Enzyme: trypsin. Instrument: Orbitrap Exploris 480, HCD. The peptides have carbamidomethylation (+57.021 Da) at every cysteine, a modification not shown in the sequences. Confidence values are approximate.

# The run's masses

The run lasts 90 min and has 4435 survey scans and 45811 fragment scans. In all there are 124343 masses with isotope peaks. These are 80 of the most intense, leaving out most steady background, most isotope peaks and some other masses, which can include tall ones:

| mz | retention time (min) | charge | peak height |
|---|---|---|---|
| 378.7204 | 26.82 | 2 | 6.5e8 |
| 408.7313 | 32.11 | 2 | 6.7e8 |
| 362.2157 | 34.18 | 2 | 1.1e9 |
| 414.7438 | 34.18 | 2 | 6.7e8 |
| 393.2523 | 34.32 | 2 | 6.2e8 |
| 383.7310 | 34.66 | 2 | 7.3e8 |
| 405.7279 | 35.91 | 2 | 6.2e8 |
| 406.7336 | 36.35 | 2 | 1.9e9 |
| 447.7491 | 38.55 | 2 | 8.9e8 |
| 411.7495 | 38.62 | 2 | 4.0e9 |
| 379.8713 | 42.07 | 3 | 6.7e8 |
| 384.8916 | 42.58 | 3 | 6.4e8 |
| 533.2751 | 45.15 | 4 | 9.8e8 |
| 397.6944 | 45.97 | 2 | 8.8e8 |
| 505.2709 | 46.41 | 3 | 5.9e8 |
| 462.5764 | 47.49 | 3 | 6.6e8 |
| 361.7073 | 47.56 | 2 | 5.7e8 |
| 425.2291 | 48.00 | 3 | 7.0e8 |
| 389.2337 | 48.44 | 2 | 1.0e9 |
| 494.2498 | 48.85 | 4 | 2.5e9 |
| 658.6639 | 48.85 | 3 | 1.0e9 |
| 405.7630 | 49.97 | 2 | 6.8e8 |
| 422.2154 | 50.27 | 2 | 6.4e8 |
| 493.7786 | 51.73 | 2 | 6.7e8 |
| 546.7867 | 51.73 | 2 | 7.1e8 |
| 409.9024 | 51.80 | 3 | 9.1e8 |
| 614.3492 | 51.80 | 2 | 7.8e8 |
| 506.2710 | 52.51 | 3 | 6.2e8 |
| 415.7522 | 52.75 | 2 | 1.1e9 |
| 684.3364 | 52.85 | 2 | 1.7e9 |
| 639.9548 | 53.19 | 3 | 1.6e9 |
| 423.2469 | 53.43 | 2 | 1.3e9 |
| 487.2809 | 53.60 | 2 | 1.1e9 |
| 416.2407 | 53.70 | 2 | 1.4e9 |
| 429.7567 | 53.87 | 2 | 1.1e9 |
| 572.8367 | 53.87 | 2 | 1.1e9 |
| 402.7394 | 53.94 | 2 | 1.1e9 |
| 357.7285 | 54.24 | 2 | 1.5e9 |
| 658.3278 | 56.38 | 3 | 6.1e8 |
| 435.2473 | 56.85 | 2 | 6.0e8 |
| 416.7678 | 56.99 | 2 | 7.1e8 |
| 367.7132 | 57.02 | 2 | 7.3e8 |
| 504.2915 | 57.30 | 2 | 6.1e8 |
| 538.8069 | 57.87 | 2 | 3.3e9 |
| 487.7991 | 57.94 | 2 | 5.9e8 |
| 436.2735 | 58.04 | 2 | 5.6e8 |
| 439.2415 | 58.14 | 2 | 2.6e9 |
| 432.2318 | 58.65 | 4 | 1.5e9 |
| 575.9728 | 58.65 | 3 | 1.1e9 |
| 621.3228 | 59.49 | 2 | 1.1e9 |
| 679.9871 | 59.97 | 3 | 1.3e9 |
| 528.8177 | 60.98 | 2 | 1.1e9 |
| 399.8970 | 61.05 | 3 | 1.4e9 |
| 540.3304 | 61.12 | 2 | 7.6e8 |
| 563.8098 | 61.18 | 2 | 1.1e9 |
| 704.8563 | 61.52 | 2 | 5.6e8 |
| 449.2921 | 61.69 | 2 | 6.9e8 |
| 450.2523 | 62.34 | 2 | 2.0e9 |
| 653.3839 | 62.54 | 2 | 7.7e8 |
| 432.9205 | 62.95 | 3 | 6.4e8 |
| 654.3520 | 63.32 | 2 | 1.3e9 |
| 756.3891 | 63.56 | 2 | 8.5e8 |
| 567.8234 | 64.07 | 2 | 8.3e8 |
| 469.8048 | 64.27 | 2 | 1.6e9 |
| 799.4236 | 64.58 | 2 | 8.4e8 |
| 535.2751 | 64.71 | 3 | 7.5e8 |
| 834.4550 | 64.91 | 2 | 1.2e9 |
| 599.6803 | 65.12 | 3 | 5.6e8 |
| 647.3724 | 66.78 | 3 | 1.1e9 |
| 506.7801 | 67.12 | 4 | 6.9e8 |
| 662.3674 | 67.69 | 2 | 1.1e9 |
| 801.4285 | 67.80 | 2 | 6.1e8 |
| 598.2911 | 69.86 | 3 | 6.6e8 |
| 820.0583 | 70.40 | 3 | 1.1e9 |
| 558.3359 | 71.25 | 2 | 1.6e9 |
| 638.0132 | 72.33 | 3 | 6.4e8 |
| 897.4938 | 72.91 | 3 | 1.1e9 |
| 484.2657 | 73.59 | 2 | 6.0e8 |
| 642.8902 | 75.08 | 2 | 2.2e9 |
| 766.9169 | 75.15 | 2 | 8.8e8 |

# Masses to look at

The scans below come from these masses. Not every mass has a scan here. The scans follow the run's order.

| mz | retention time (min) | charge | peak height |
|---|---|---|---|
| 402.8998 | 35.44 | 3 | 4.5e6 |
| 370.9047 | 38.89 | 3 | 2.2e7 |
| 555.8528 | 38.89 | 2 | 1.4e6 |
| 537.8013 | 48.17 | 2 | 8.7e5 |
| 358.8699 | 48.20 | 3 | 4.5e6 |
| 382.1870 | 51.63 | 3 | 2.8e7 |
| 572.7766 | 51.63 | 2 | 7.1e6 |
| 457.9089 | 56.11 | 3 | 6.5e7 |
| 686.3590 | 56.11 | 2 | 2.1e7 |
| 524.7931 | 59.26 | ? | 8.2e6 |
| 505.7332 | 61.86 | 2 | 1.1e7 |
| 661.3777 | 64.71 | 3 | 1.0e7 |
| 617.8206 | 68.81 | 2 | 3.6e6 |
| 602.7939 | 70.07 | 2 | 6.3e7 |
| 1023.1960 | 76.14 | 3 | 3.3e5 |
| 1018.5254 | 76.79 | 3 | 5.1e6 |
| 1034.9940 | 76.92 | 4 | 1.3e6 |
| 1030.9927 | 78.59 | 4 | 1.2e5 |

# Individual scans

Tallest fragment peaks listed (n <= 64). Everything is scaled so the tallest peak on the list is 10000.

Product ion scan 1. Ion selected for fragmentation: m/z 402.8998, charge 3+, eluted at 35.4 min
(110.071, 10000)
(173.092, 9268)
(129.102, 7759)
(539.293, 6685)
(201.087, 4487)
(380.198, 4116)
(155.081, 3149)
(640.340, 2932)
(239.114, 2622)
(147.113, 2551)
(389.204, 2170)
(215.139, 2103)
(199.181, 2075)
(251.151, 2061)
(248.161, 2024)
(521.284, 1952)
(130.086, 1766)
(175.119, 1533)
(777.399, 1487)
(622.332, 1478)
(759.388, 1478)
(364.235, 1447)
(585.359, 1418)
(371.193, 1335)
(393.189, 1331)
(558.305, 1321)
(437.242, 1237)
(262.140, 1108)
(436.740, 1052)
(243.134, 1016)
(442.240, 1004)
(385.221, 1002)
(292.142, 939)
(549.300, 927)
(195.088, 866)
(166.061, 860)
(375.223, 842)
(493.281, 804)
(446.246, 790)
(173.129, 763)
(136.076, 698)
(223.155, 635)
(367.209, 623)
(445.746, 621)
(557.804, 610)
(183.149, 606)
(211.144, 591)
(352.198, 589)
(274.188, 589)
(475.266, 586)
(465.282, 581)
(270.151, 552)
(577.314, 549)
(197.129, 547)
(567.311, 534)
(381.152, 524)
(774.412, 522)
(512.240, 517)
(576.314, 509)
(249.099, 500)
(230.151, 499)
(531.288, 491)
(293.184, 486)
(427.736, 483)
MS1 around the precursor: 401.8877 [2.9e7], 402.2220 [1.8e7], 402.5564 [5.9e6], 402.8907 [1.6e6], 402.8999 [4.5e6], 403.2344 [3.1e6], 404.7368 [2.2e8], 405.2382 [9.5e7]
Peak labels:
mz,ion
110.071,imm. H
129.102,y(1)-H2O
130.086,y(1)-NH3
147.113,y(1)
262.140,y(2)
293.184,y(5)(2+)
375.223,y(3)
585.359,y(5)
622.332,b(5)
Interpretation: LKDQHPIIDK (prob. 0.90)
Another precursor seems to contribute: AEIIHTPGHTK/3 at m/z 401.89, with b(2) 201.087, y(2) 248.161, y(3) 385.221, y(4) 442.240, y(5) 539.293, y(6) 640.340, y(7) 777.399

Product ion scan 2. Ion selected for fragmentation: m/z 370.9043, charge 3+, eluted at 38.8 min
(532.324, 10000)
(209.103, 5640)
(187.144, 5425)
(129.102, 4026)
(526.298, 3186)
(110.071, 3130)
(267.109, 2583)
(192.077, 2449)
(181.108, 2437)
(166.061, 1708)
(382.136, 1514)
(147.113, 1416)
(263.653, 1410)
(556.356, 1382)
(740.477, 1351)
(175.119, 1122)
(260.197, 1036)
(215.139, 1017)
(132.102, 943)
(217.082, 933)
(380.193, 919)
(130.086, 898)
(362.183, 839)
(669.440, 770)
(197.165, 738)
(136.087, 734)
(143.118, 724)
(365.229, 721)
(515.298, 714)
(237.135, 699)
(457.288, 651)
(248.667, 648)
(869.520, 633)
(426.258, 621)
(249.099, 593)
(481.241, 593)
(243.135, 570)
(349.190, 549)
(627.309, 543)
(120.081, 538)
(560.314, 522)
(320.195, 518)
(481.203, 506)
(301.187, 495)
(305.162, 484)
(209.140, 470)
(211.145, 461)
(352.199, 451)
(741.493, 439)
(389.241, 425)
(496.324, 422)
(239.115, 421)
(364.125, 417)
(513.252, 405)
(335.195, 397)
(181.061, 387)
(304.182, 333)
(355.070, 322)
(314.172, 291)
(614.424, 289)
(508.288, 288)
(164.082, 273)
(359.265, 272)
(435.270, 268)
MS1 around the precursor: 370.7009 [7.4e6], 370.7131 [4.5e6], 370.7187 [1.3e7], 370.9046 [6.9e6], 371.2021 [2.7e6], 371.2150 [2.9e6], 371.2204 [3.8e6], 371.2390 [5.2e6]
Peak labels:
mz,ion
129.102,y(1)-H2O
130.086,y(1)-NH3
147.113,y(1)
301.187,y(3)
365.229,parent-NH3(3+)
426.258,y(8)-H2O(2+)
457.288,y(4)
556.356,y(5)
669.440,y(6)
740.477,y(7)
869.520,y(8)
Interpretation: KIEAIVRPGK (prob. 0.90)

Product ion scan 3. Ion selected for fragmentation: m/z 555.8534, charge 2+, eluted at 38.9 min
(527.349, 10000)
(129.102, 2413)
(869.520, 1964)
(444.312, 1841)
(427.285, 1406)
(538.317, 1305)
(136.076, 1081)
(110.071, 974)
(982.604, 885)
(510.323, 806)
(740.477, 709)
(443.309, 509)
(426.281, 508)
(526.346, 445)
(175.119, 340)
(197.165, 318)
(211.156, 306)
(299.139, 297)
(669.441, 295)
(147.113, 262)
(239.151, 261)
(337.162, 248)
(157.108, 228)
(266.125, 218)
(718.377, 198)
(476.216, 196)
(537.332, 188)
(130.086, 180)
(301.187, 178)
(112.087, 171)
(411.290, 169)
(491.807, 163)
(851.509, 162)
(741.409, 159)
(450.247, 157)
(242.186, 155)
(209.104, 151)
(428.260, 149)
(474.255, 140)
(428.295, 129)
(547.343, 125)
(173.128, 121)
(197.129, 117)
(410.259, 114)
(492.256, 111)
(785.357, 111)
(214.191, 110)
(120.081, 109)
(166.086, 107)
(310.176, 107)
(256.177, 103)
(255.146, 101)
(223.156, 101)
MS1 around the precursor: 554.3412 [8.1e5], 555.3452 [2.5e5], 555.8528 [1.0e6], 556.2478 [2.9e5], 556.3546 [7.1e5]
Same neutral mass as scan 2, at another charge and at about the same time. Shared peaks include that scan's y(1), y(3), y(6), y(7) and y(8).
Peak labels:
mz,ion
112.087,imm. R-NH3
129.102,y(1)-H2O
130.086,y(1)-NH3
147.113,y(1)
214.191,a(2)
242.186,b(2)
301.187,y(3)
491.807,y(9)(2+)
547.343,parent-NH3(2+)
669.441,y(6)
740.477,y(7)
851.509,y(8)-H2O
869.520,y(8)
982.604,y(9)
Interpretation: KIEAIVRPGK (prob. 0.99)

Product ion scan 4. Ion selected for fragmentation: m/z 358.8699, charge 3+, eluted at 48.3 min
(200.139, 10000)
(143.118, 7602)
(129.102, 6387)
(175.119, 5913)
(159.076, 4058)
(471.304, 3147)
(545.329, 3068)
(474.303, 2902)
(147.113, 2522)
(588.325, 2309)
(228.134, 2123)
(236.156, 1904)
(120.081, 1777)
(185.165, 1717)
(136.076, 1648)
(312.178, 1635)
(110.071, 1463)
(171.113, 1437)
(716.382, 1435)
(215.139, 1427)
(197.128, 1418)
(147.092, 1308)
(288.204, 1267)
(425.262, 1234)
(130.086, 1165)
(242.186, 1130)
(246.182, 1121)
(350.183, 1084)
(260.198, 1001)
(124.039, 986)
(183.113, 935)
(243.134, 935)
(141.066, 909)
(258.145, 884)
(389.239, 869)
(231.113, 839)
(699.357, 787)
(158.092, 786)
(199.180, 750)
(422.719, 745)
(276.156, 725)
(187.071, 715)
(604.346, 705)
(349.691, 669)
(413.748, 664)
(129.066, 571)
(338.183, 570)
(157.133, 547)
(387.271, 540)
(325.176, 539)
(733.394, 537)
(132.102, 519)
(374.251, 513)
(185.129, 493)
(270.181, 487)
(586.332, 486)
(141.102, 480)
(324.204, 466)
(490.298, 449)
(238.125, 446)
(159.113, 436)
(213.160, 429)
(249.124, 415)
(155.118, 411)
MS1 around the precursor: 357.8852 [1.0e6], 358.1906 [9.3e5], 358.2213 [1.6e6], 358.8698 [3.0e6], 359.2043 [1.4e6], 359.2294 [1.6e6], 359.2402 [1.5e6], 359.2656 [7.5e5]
Peak labels:
mz,ion
120.081,imm. F
158.092,y(1)-NH3
175.119,y(1)
185.165,a(2)
213.160,b(2)
236.156,y(4)(2+)
374.251,y(3)
422.719,y(7)-H2O(2+)
471.304,y(4)
586.332,y(5)
733.394,y(6)
Interpretation: VIEFDPAKR (prob. 0.99)

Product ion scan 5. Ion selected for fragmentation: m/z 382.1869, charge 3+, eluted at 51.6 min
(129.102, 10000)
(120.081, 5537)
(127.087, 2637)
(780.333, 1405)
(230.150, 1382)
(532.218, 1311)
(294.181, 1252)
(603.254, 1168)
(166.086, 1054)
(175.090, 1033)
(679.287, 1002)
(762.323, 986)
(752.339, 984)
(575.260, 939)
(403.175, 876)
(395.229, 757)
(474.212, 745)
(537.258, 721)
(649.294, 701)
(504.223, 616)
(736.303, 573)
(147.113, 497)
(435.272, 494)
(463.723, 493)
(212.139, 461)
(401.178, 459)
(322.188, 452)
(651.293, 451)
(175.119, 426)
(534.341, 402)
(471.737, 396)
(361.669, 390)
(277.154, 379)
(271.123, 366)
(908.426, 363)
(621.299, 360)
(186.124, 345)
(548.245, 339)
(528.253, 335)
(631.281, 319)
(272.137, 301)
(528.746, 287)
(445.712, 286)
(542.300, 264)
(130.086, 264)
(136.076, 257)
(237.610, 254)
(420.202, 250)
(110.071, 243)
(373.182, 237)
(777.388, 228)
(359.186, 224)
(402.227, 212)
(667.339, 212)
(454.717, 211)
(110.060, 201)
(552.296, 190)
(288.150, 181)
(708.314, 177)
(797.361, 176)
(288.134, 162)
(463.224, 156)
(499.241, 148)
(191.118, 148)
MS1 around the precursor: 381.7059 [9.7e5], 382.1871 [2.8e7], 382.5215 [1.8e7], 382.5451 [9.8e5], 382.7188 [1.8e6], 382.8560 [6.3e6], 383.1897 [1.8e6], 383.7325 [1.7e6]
Peak labels:
mz,ion
120.081,imm. F
166.086,y(1)
175.090,a(2)
237.610,b(4)(2+)
277.154,y(2)-NH3
294.181,y(2)
359.186,b(3)
395.229,y(3)
401.178,internal-RDE
403.175,internal-MRD
463.224,y(7)-NH3(2+)
471.737,y(7)(2+)
474.212,b(4)
528.253,y(8)-H2O(2+)
528.746,y(8)-NH3(2+)
532.218,internal-MRDE
537.258,y(8)(2+)
542.300,y(4)
548.245,internal-RDEF
575.260,a(5)
603.254,b(5)
Interpretation: AMRDEFTKF (prob. 0.99)

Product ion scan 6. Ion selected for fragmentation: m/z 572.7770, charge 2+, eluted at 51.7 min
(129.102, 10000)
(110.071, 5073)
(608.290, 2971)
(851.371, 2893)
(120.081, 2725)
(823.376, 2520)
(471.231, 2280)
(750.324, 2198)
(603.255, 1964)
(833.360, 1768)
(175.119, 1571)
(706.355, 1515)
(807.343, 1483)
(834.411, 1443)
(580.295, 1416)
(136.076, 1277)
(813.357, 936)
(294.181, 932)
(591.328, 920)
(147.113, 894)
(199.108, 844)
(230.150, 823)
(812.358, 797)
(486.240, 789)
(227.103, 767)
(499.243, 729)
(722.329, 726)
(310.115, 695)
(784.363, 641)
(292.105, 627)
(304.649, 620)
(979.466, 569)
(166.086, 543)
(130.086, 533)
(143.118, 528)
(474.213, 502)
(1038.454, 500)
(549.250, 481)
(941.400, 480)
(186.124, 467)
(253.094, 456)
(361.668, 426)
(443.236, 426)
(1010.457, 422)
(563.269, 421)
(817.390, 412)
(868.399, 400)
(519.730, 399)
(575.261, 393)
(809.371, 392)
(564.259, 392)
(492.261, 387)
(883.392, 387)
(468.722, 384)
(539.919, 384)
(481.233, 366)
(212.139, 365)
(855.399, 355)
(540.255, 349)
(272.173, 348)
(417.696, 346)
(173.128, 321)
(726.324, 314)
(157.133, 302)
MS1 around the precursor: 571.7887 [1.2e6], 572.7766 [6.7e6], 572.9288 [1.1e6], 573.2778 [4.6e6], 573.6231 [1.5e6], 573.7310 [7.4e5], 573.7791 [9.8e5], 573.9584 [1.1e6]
Same neutral mass as scan 5, at another charge and at about the same time. The peaks in common include scan 5's b(4), b(5), y(1) and y(2).
Peak labels:
mz,ion
120.081,imm. F
166.086,y(1)
294.181,y(2)
474.213,b(4)
481.233,b(8)-H2O(2+)
564.259,parent-NH3(2+)
575.261,a(5)
603.255,b(5)
722.329,a(6)
750.324,b(6)
823.376,a(7)
833.360,b(7)-H2O
851.371,b(7)
979.466,b(8)
Interpretation: AMRDEFTKF (prob. 0.99)

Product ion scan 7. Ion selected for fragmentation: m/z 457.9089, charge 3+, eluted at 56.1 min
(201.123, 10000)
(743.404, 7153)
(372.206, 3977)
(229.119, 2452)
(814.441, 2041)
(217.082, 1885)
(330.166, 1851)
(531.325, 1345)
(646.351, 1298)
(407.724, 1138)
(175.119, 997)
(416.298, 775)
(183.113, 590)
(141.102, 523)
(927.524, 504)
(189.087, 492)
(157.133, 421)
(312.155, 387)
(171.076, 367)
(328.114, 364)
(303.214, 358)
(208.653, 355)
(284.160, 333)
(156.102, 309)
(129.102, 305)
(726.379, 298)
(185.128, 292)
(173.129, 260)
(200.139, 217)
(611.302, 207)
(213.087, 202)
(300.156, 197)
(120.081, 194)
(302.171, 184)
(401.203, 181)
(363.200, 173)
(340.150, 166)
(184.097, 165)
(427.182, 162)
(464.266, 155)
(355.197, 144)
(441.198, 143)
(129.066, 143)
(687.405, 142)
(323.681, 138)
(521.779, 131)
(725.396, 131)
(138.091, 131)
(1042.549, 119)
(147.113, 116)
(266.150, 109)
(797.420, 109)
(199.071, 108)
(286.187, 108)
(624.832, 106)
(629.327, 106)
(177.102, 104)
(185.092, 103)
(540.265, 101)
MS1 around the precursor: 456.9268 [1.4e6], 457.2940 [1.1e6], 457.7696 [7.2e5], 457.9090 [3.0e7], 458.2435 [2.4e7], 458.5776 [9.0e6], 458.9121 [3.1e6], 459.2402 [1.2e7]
Peak labels:
mz,ion
157.133,internal-LA-CO
175.119,y(1)
185.092,internal-PD-CO
185.128,internal-LA
189.087,internal-TD-CO
199.071,internal-TD-H2O
200.139,y(3)-NH3(2+)
201.123,a(2)
208.653,y(3)(2+)
213.087,internal-PD
217.082,internal-TD
229.119,b(2)
286.187,y(2)-NH3
300.156,internal-DLA
302.171,a(3)
303.214,y(2)
312.155,b(3)-H2O
323.681,y(5)(2+)
328.114,internal-PDD
330.166,b(3)
363.200,y(6)-H2O(2+)
372.206,y(6)(2+)
401.203,internal-TDLA
407.724,y(7)(2+)
416.298,y(3)
427.182,b(4)-H2O
441.198,internal-PDDL
464.266,y(8)(2+)
521.779,y(9)(2+)
531.325,y(4)
540.265,b(5)-H2O
611.302,b(6)-H2O
629.327,y(5)-NH3
646.351,y(5)
725.396,y(6)-H2O
743.404,y(6)
797.420,y(7)-NH3
814.441,y(7)
927.524,y(8)
1042.549,y(9)
Interpretation: DLTDLAPDDLKR (prob. 0.99)

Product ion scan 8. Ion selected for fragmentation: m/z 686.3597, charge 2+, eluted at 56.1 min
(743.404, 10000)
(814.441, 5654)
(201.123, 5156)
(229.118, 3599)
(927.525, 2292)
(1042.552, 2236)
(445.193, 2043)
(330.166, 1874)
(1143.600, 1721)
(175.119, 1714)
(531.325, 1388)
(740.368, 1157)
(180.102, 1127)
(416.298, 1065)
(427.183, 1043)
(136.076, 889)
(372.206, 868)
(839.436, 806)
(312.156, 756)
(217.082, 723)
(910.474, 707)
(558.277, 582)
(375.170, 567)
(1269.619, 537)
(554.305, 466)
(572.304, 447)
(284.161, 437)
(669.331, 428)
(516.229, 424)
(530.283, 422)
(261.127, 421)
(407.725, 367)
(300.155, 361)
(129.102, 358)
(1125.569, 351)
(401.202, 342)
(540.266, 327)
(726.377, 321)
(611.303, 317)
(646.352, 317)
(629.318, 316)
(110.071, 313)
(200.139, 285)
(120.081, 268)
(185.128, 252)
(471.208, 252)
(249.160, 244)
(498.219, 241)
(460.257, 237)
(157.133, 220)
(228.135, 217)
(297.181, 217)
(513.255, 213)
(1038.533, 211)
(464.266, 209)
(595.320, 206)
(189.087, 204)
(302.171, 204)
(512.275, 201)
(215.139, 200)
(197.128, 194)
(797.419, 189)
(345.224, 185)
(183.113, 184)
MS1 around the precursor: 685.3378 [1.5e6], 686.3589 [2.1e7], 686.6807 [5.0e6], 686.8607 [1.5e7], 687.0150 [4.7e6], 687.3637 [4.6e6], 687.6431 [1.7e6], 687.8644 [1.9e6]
Same neutral mass as scan 7, in a different charge state and at about the same time. The peaks in common include scan 7's y(5), y(6), y(6)(2+), y(7), y(7)(2+), y(8), y(8)(2+) and y(9).
Peak labels:
mz,ion
157.133,internal-LA-CO
175.119,y(1)
185.128,internal-LA
189.087,internal-TD-CO
197.128,internal-LT-H2O
201.123,a(2)
215.139,internal-LT
217.082,internal-TD
229.118,b(2)
300.155,internal-DLA
302.171,a(3)
312.156,b(3)-H2O
330.166,b(3)
372.206,y(6)(2+)
401.202,internal-TDLA
407.725,y(7)(2+)
416.298,y(3)
427.183,b(4)-H2O
445.193,b(4)
464.266,y(8)(2+)
530.283,a(5)
531.325,y(4)
540.266,b(5)-H2O
558.277,b(5)
572.304,y(10)(2+)
611.303,b(6)-H2O
629.318,b(6)
646.352,y(5)
743.404,y(6)
797.419,y(7)-NH3
814.441,y(7)
927.525,y(8)
1042.552,y(9)
1143.600,y(10)
Interpretation: DLTDLAPDDLKR (prob. 0.99)

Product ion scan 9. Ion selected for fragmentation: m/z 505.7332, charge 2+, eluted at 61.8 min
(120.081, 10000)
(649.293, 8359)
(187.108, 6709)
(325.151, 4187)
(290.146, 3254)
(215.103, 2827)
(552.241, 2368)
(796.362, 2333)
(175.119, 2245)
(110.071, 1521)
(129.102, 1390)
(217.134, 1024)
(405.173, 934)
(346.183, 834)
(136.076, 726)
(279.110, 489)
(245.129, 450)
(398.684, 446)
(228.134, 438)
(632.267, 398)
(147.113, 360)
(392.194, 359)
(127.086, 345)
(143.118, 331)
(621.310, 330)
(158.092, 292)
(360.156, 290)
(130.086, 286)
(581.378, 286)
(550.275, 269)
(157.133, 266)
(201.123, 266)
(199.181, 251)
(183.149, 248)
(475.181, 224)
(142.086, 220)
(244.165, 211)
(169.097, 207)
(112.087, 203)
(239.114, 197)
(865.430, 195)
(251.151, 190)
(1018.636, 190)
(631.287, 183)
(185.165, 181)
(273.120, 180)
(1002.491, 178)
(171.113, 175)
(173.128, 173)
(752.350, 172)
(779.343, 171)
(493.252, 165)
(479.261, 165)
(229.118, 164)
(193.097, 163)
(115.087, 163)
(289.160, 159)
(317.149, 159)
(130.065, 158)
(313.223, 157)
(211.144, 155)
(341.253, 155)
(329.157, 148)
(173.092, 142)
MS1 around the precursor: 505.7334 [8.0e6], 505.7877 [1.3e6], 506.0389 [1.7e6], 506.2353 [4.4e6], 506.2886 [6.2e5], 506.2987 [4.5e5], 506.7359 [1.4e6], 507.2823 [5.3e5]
Peak labels:
mz,ion
112.087,imm. R-NH3
120.081,imm. F
158.092,y(1)-NH3
175.119,y(1)
187.108,a(2)
215.103,b(2)
217.134,internal-FP-CO
245.129,internal-FP
273.120,y(2)-NH3
290.146,y(2)
325.151,y(5)(2+)
360.156,internal-PFD
392.194,internal-FPF
398.684,y(6)(2+)
405.173,y(3)
475.181,internal-PFDD
552.241,y(4)
631.287,y(5)-H2O
632.267,y(5)-NH3
649.293,y(5)
779.343,y(6)-NH3
796.362,y(6)
Interpretation: DVFPFDDR (prob. 0.95)
Another precursor seems to contribute: KVILTGGIVHHLMAGFGGGR/4 at m/z 505.79, with y(3) 289.160, b(3) 341.253, y(4) 346.183, y(5) 493.252, y(6) 550.275, y(7) 621.310, y(8) 752.350, y(9) 865.430, y(10) 1002.491, b(10) 1018.636

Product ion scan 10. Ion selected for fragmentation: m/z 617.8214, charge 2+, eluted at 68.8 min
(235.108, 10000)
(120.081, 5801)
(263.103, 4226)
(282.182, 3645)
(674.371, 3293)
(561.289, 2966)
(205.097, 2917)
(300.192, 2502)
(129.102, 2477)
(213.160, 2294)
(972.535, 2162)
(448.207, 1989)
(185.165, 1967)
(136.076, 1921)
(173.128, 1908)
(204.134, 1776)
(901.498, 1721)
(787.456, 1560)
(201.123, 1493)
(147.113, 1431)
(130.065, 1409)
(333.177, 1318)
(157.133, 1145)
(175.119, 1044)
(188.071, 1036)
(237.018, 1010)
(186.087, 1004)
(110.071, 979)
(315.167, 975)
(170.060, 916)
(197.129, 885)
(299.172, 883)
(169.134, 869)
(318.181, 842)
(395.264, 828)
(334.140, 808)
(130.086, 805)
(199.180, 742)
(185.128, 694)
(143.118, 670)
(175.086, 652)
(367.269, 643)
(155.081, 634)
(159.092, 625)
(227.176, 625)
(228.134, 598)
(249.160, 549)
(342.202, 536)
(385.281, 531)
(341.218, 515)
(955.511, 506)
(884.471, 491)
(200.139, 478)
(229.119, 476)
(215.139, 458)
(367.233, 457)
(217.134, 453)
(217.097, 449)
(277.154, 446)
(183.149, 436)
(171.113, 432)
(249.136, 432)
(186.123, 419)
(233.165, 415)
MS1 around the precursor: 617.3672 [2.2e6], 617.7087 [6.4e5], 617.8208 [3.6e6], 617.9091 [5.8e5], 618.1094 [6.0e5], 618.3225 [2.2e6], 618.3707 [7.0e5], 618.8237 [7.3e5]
Peak labels:
mz,ion
120.081,imm. F
129.102,y(1)-H2O
130.086,y(1)-NH3
147.113,y(1)
186.087,internal-AN
186.123,y(2)-H2O
199.180,internal-LL-CO
200.139,internal-NL-CO
201.123,internal-LD-CO
204.134,y(2)
227.176,internal-LL
228.134,internal-NL
229.119,internal-LD
235.108,a(2)
263.103,b(2)
299.172,internal-ANL
315.167,y(3)-H2O
333.177,y(3)
334.140,b(3)
341.218,internal-NLL
342.202,internal-LLD
448.207,y(4)
561.289,y(5)
674.371,y(6)
787.456,y(7)
884.471,y(8)-NH3
901.498,y(8)
955.511,y(9)-NH3
972.535,y(9)
Interpretation: DFANLLLDEGK (prob. 0.99)

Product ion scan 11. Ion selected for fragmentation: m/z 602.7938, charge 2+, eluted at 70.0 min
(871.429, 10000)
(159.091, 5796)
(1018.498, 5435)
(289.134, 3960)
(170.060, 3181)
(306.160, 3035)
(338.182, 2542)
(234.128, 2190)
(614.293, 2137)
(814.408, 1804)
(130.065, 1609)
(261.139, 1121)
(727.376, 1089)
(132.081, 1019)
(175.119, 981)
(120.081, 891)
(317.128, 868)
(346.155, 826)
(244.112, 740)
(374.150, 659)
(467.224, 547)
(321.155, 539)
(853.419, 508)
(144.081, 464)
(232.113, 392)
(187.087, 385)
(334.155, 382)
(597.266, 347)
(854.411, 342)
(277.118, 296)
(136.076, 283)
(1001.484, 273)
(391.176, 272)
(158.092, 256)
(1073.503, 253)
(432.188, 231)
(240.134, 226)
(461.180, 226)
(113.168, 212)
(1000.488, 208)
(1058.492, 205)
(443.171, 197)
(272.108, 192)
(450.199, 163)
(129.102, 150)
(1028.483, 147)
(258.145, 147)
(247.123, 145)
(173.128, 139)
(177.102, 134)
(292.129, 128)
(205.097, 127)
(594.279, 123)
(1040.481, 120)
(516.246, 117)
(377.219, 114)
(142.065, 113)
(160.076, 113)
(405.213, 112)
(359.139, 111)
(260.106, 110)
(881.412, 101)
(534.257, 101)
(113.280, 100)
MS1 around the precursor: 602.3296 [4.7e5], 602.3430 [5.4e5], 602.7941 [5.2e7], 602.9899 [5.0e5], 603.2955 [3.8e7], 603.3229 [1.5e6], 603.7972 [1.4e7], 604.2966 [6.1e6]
Peak labels:
mz,ion
120.081,imm. F
136.076,imm. Y
158.092,y(1)-NH3
159.091,imm. W
175.119,y(1)
177.102,internal-FG-CO
205.097,internal-FG
240.134,internal-GSI-H2O
258.145,internal-GSI
277.118,internal-FE
292.129,internal-FGS
306.160,a(2)
321.155,y(2)-NH3
334.155,b(2)
338.182,y(2)
391.176,b(3)
405.213,internal-FGSI
450.199,y(3)-NH3
467.224,y(3)
594.279,parent-NH3(2+)
597.266,y(4)-NH3
614.293,y(4)
727.376,y(5)
814.408,y(6)
853.419,y(7)-H2O
854.411,y(7)-NH3
871.429,y(7)
1000.488,y(8)-H2O
1018.498,y(8)
Interpretation: WFGSIFEYR (prob. 0.99)

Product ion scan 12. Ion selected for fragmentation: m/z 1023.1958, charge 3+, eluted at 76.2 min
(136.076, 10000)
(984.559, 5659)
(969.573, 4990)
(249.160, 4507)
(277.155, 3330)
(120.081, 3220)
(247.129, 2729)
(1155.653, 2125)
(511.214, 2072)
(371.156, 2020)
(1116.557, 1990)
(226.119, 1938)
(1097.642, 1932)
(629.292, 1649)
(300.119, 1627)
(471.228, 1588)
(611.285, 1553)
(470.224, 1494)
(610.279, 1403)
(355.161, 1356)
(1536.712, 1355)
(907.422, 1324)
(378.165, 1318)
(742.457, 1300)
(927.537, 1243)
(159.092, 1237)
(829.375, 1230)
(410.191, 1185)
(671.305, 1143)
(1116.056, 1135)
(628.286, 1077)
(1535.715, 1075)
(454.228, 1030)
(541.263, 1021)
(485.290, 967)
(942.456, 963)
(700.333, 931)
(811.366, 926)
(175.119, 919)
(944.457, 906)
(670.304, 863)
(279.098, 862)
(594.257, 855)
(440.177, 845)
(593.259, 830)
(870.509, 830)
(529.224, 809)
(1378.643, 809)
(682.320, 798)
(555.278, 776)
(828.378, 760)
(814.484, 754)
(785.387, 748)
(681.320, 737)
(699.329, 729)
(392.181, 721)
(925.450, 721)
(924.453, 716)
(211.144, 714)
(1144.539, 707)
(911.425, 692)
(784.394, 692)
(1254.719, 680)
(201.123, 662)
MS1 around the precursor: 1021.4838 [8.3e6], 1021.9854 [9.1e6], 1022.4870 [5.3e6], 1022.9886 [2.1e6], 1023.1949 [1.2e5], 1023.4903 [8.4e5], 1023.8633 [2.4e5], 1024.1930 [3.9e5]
Peak labels:
mz,ion
159.092,imm. W
201.123,y(2)-NH3
485.290,y(10)(2+)
671.305,b(5)
811.366,b(7)-H2O
829.375,b(7)
924.453,b(8)-H2O
925.450,b(8)-NH3
942.456,b(8)
969.573,y(10)
1155.653,y(11)
1254.719,y(12)
Interpretation: INNWE[Methyl]TGLTNDDLEAIVWPGLNGVTLAK (prob. 0.35)

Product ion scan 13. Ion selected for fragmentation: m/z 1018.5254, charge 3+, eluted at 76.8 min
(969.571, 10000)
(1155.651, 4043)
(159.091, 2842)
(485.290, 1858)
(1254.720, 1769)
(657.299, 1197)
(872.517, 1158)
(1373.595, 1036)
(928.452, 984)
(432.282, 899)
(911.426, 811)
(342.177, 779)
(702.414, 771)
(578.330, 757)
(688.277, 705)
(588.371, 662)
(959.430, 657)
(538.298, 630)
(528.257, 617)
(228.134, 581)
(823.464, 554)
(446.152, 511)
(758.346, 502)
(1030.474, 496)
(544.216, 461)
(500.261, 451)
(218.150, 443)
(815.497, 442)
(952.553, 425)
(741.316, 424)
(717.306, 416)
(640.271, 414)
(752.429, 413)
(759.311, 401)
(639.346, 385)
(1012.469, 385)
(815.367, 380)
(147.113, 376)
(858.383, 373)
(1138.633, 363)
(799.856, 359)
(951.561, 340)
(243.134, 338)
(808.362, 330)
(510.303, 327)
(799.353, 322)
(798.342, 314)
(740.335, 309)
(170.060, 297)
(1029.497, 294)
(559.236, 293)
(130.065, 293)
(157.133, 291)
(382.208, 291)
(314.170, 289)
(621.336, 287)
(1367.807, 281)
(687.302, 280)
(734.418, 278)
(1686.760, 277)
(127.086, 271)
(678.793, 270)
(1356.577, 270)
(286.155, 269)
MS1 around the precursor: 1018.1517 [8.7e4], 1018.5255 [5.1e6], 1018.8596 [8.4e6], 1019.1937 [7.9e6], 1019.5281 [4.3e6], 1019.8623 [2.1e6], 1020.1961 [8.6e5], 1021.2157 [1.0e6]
Peak labels:
mz,ion
147.113,y(1)
159.091,imm. W
218.150,y(2)
228.134,b(2)
243.134,internal-LE
286.155,internal-VW
314.170,internal-LEA
342.177,b(3)
382.208,internal-PGLN
432.282,y(4)
446.152,internal-TNDD
485.290,y(10)(2+)
500.261,a(4)
528.257,b(4)
538.298,internal-PGLNGV
544.216,internal-NNWE
578.330,y(11)(2+)
588.371,y(6)
640.271,b(5)-NH3
657.299,b(5)
702.414,y(7)
740.335,b(6)-H2O
741.316,b(6)-NH3
758.346,b(6)
798.342,b(7)-NH3
815.367,b(7)
815.497,y(8)
872.517,y(9)
911.426,b(8)-NH3
928.452,b(8)
951.561,y(10)-H2O
952.553,y(10)-NH3
969.571,y(10)
1012.469,b(9)-NH3
1029.497,b(9)
1138.633,y(11)-NH3
1155.651,y(11)
1254.720,y(12)
1356.577,b(12)-NH3
1367.807,y(13)
1373.595,b(12)
1686.760,b(15)
Interpretation: INNWETGLTNDDLEAIVWPGLNGVTLAK (prob. 0.99)

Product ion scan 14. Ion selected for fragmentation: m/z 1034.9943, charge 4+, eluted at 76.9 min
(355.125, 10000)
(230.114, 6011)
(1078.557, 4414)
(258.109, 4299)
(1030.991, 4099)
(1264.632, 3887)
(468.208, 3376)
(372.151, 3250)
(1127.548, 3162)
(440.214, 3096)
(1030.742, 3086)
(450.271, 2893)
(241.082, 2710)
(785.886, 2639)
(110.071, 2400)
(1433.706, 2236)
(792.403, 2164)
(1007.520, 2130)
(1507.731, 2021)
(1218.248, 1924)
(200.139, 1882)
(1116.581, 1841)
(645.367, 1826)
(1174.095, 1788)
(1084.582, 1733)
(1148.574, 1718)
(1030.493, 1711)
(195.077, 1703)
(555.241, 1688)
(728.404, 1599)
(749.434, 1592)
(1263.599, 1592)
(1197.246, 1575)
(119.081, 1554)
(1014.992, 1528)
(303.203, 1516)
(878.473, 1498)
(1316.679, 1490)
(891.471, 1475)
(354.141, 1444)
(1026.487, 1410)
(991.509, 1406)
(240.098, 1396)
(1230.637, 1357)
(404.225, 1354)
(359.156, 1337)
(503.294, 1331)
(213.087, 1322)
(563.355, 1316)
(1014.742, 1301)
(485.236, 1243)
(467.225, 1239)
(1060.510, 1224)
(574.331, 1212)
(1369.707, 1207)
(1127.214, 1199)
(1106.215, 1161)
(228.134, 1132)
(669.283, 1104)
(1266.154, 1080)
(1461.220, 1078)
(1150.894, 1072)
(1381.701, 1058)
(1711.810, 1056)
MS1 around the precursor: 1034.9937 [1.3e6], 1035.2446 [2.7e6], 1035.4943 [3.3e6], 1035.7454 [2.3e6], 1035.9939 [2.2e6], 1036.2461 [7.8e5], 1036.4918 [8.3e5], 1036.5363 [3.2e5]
Peak labels:
mz,ion
110.071,imm. H
200.139,internal-NL-CO
228.134,internal-NL
230.114,a(2)
240.098,b(2)-H2O
241.082,b(2)-NH3
258.109,b(2)
354.141,b(3)-H2O
355.125,b(3)-NH3
372.151,b(3)
404.225,y(3)
467.225,b(4)-H2O
468.208,b(4)-NH3
485.236,b(4)
503.294,y(4)
555.241,b(5)-NH3
574.331,y(5)
645.367,y(6)
669.283,b(6)-H2O
728.404,y(7)-CH4SO
785.886,y(14)(2+)
792.403,y(7)
891.471,y(8)
991.509,y(18)(2+)
1030.493,parent-H2O(4+)
1030.742,parent-NH3(4+)
1030.991,parent-NH3(4+) M+1
1060.510,y(28)(3+)
1084.582,y(10)-CH4SO
1116.581,y(20)(2+)
1127.214,y(30)(3+)
1127.548,y(30)(3+) M+1
1148.574,y(10)
1150.894,y(31)(3+)
1174.095,y(21)(2+)
1218.248,y(33)(3+)
1230.637,y(22)(2+)
1263.599,y(11)
1266.154,y(23)(2+)
1316.679,y(24)(2+)
1369.707,y(13)-CH4SO
1433.706,y(13)
1461.220,y(26)(2+)
Interpretation: QENLSDASLEECETALDHLIQGIHGLDEQVM[Oxidation]AAVQTR (prob. 0.99)

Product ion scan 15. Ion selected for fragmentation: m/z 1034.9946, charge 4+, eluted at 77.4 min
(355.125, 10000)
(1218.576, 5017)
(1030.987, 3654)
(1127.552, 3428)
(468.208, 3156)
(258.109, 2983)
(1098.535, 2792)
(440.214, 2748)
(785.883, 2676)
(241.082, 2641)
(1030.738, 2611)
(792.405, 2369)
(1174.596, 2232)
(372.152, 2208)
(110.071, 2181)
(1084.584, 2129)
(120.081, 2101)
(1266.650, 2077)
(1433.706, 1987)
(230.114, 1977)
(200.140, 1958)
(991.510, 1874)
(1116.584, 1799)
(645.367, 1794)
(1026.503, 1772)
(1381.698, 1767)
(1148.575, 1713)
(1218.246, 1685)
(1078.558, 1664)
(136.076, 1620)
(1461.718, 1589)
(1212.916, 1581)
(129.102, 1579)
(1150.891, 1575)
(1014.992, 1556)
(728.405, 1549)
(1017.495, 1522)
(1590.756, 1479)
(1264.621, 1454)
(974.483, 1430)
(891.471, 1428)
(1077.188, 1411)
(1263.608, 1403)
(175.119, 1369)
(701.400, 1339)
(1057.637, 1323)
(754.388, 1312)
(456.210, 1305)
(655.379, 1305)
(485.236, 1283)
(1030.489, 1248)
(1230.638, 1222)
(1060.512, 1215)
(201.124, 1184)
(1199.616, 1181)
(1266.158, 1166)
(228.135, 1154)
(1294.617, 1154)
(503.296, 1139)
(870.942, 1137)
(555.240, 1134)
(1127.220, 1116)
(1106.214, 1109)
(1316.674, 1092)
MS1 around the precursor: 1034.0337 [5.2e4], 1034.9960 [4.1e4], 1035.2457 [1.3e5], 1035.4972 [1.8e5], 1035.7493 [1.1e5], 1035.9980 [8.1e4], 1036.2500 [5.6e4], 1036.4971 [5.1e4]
The same precursor as scan 14 and at about the same time. The peaks in common include that scan's y(20)(2+), y(22)(2+), y(23)(2+), y(24)(2+), y(28)(3+), y(30)(3+), y(31)(3+) and y(33)(3+).
Peak labels:
mz,ion
110.071,imm. H
175.119,y(1)
200.140,internal-NL-CO
201.124,internal-LS
228.135,internal-NL
230.114,a(2)
241.082,b(2)-NH3
258.109,b(2)
355.125,b(3)-NH3
372.152,b(3)
468.208,b(4)-NH3
485.236,b(4)
503.296,y(4)
555.240,b(5)-NH3
645.367,y(6)
728.405,y(7)-CH4SO
785.883,y(14)(2+)
792.405,y(7)
870.942,y(16)(2+)
891.471,y(8)
974.483,y(26)(3+)
991.510,y(18)(2+)
1017.495,y(27)(3+)
1030.489,parent-H2O(4+)
1030.738,parent-NH3(4+)
1030.987,parent-NH3(4+) M+1
1060.512,y(28)(3+)
1084.584,y(20)-CH4SO(2+)
1116.584,y(20)(2+)
1127.220,y(30)(3+)
1127.552,y(30)(3+) M+1
1148.575,y(10)
1150.891,y(31)(3+)
1218.246,y(33)(3+)
1218.576,y(33)(3+) M+1
1230.638,y(22)(2+)
1263.608,y(11)
1264.621,y(11) M+1
1266.158,y(23)(2+)
1266.650,y(23)(2+) M+1
1316.674,y(24)(2+)
1433.706,y(13)
Interpretation: QENLSDASLEECETALDHLIQGIHGLDEQVM[Oxidation]AAVQTR (prob. 0.99)

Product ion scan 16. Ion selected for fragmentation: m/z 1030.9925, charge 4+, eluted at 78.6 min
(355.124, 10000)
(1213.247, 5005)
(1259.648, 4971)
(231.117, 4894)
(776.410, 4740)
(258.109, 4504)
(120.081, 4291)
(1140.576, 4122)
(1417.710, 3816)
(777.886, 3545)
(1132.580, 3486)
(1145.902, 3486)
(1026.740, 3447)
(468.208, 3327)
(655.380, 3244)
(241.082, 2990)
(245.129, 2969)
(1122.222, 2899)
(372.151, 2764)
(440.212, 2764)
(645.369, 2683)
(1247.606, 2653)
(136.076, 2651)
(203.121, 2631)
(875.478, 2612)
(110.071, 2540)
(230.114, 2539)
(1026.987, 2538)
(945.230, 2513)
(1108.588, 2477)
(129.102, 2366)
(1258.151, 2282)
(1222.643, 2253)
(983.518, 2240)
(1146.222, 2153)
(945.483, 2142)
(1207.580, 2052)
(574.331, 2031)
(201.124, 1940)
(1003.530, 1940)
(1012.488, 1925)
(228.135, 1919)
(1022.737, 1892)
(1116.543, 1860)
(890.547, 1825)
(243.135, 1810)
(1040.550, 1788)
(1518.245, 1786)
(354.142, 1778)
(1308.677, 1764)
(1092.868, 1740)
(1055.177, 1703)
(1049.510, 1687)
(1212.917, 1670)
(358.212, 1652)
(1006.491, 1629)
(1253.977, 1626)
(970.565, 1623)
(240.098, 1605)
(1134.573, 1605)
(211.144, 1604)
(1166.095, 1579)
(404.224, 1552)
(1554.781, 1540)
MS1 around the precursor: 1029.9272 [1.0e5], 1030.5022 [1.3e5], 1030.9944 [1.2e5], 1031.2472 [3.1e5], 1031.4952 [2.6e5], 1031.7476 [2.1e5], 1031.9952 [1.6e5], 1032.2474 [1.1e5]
Against scan 14, this peptide measures about 16.01 Da lighter. Recurring here: scan 14's b(2), b(3), y(3), y(5) and y(6). Moved by the same mass: that scan's y(7) to 776.410, y(8) to 875.478, y(10) to 1132.580, y(11) to 1247.606, y(13) to 1417.710.
Peak labels:
mz,ion
110.071,imm. H
201.124,internal-LS
203.121,internal-VM-CO
228.135,internal-NL
230.114,a(2)
231.117,internal-VM
240.098,b(2)-H2O
241.082,b(2)-NH3
243.135,internal-LE
258.109,b(2)
354.142,b(3)-H2O
355.124,b(3)-NH3
372.151,b(3)
404.224,y(3)
468.208,b(4)-NH3
574.331,y(5)
645.369,y(6)
776.410,y(7)
777.886,y(14)(2+)
875.478,y(8)
983.518,y(18)(2+)
1003.530,y(9)
1026.740,parent-NH3(4+)
1026.987,parent-NH3(4+) M+1
1055.177,y(28)(3+)
1092.868,y(29)(3+)
1108.588,y(20)(2+)
1132.580,y(10)
1166.095,y(21)(2+)
1212.917,y(33)(3+)
1213.247,y(33)(3+) M+1
1222.643,y(22)(2+)
1247.606,y(11)
1258.151,y(23)(2+)
1308.677,y(24)(2+)
1417.710,y(13)
1554.781,y(14)
Interpretation: QENLSDASLEECETALDHLIQGIHGLDEQVMAAVQTR (prob. 0.99)

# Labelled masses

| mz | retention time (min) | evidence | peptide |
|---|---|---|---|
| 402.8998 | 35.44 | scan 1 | LKDQHPIIDK |
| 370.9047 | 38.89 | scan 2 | KIEAIVRPGK |
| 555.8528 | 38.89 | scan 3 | KIEAIVRPGK |
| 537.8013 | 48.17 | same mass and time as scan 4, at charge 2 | VIEFDPAKR |
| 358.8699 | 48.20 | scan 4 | VIEFDPAKR |
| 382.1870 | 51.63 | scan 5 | AMRDEFTKF |
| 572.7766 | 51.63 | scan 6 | AMRDEFTKF |
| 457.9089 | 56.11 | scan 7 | DLTDLAPDDLKR |
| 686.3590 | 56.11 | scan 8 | DLTDLAPDDLKR |
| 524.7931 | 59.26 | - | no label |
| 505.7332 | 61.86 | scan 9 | DVFPFDDR |
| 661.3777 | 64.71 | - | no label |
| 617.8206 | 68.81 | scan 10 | DFANLLLDEGK |
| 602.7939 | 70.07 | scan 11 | WFGSIFEYR |
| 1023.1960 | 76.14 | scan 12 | INNWE[Methyl]TGLTNDDLEAIVWPGLNGVTLAK (only a guess) |
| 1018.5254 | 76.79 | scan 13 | INNWETGLTNDDLEAIVWPGLNGVTLAK |
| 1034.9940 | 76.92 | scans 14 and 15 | QENLSDASLEECETALDHLIQGIHGLDEQVM[Oxidation]AAVQTR |
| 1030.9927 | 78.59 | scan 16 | QENLSDASLEECETALDHLIQGIHGLDEQVMAAVQTR |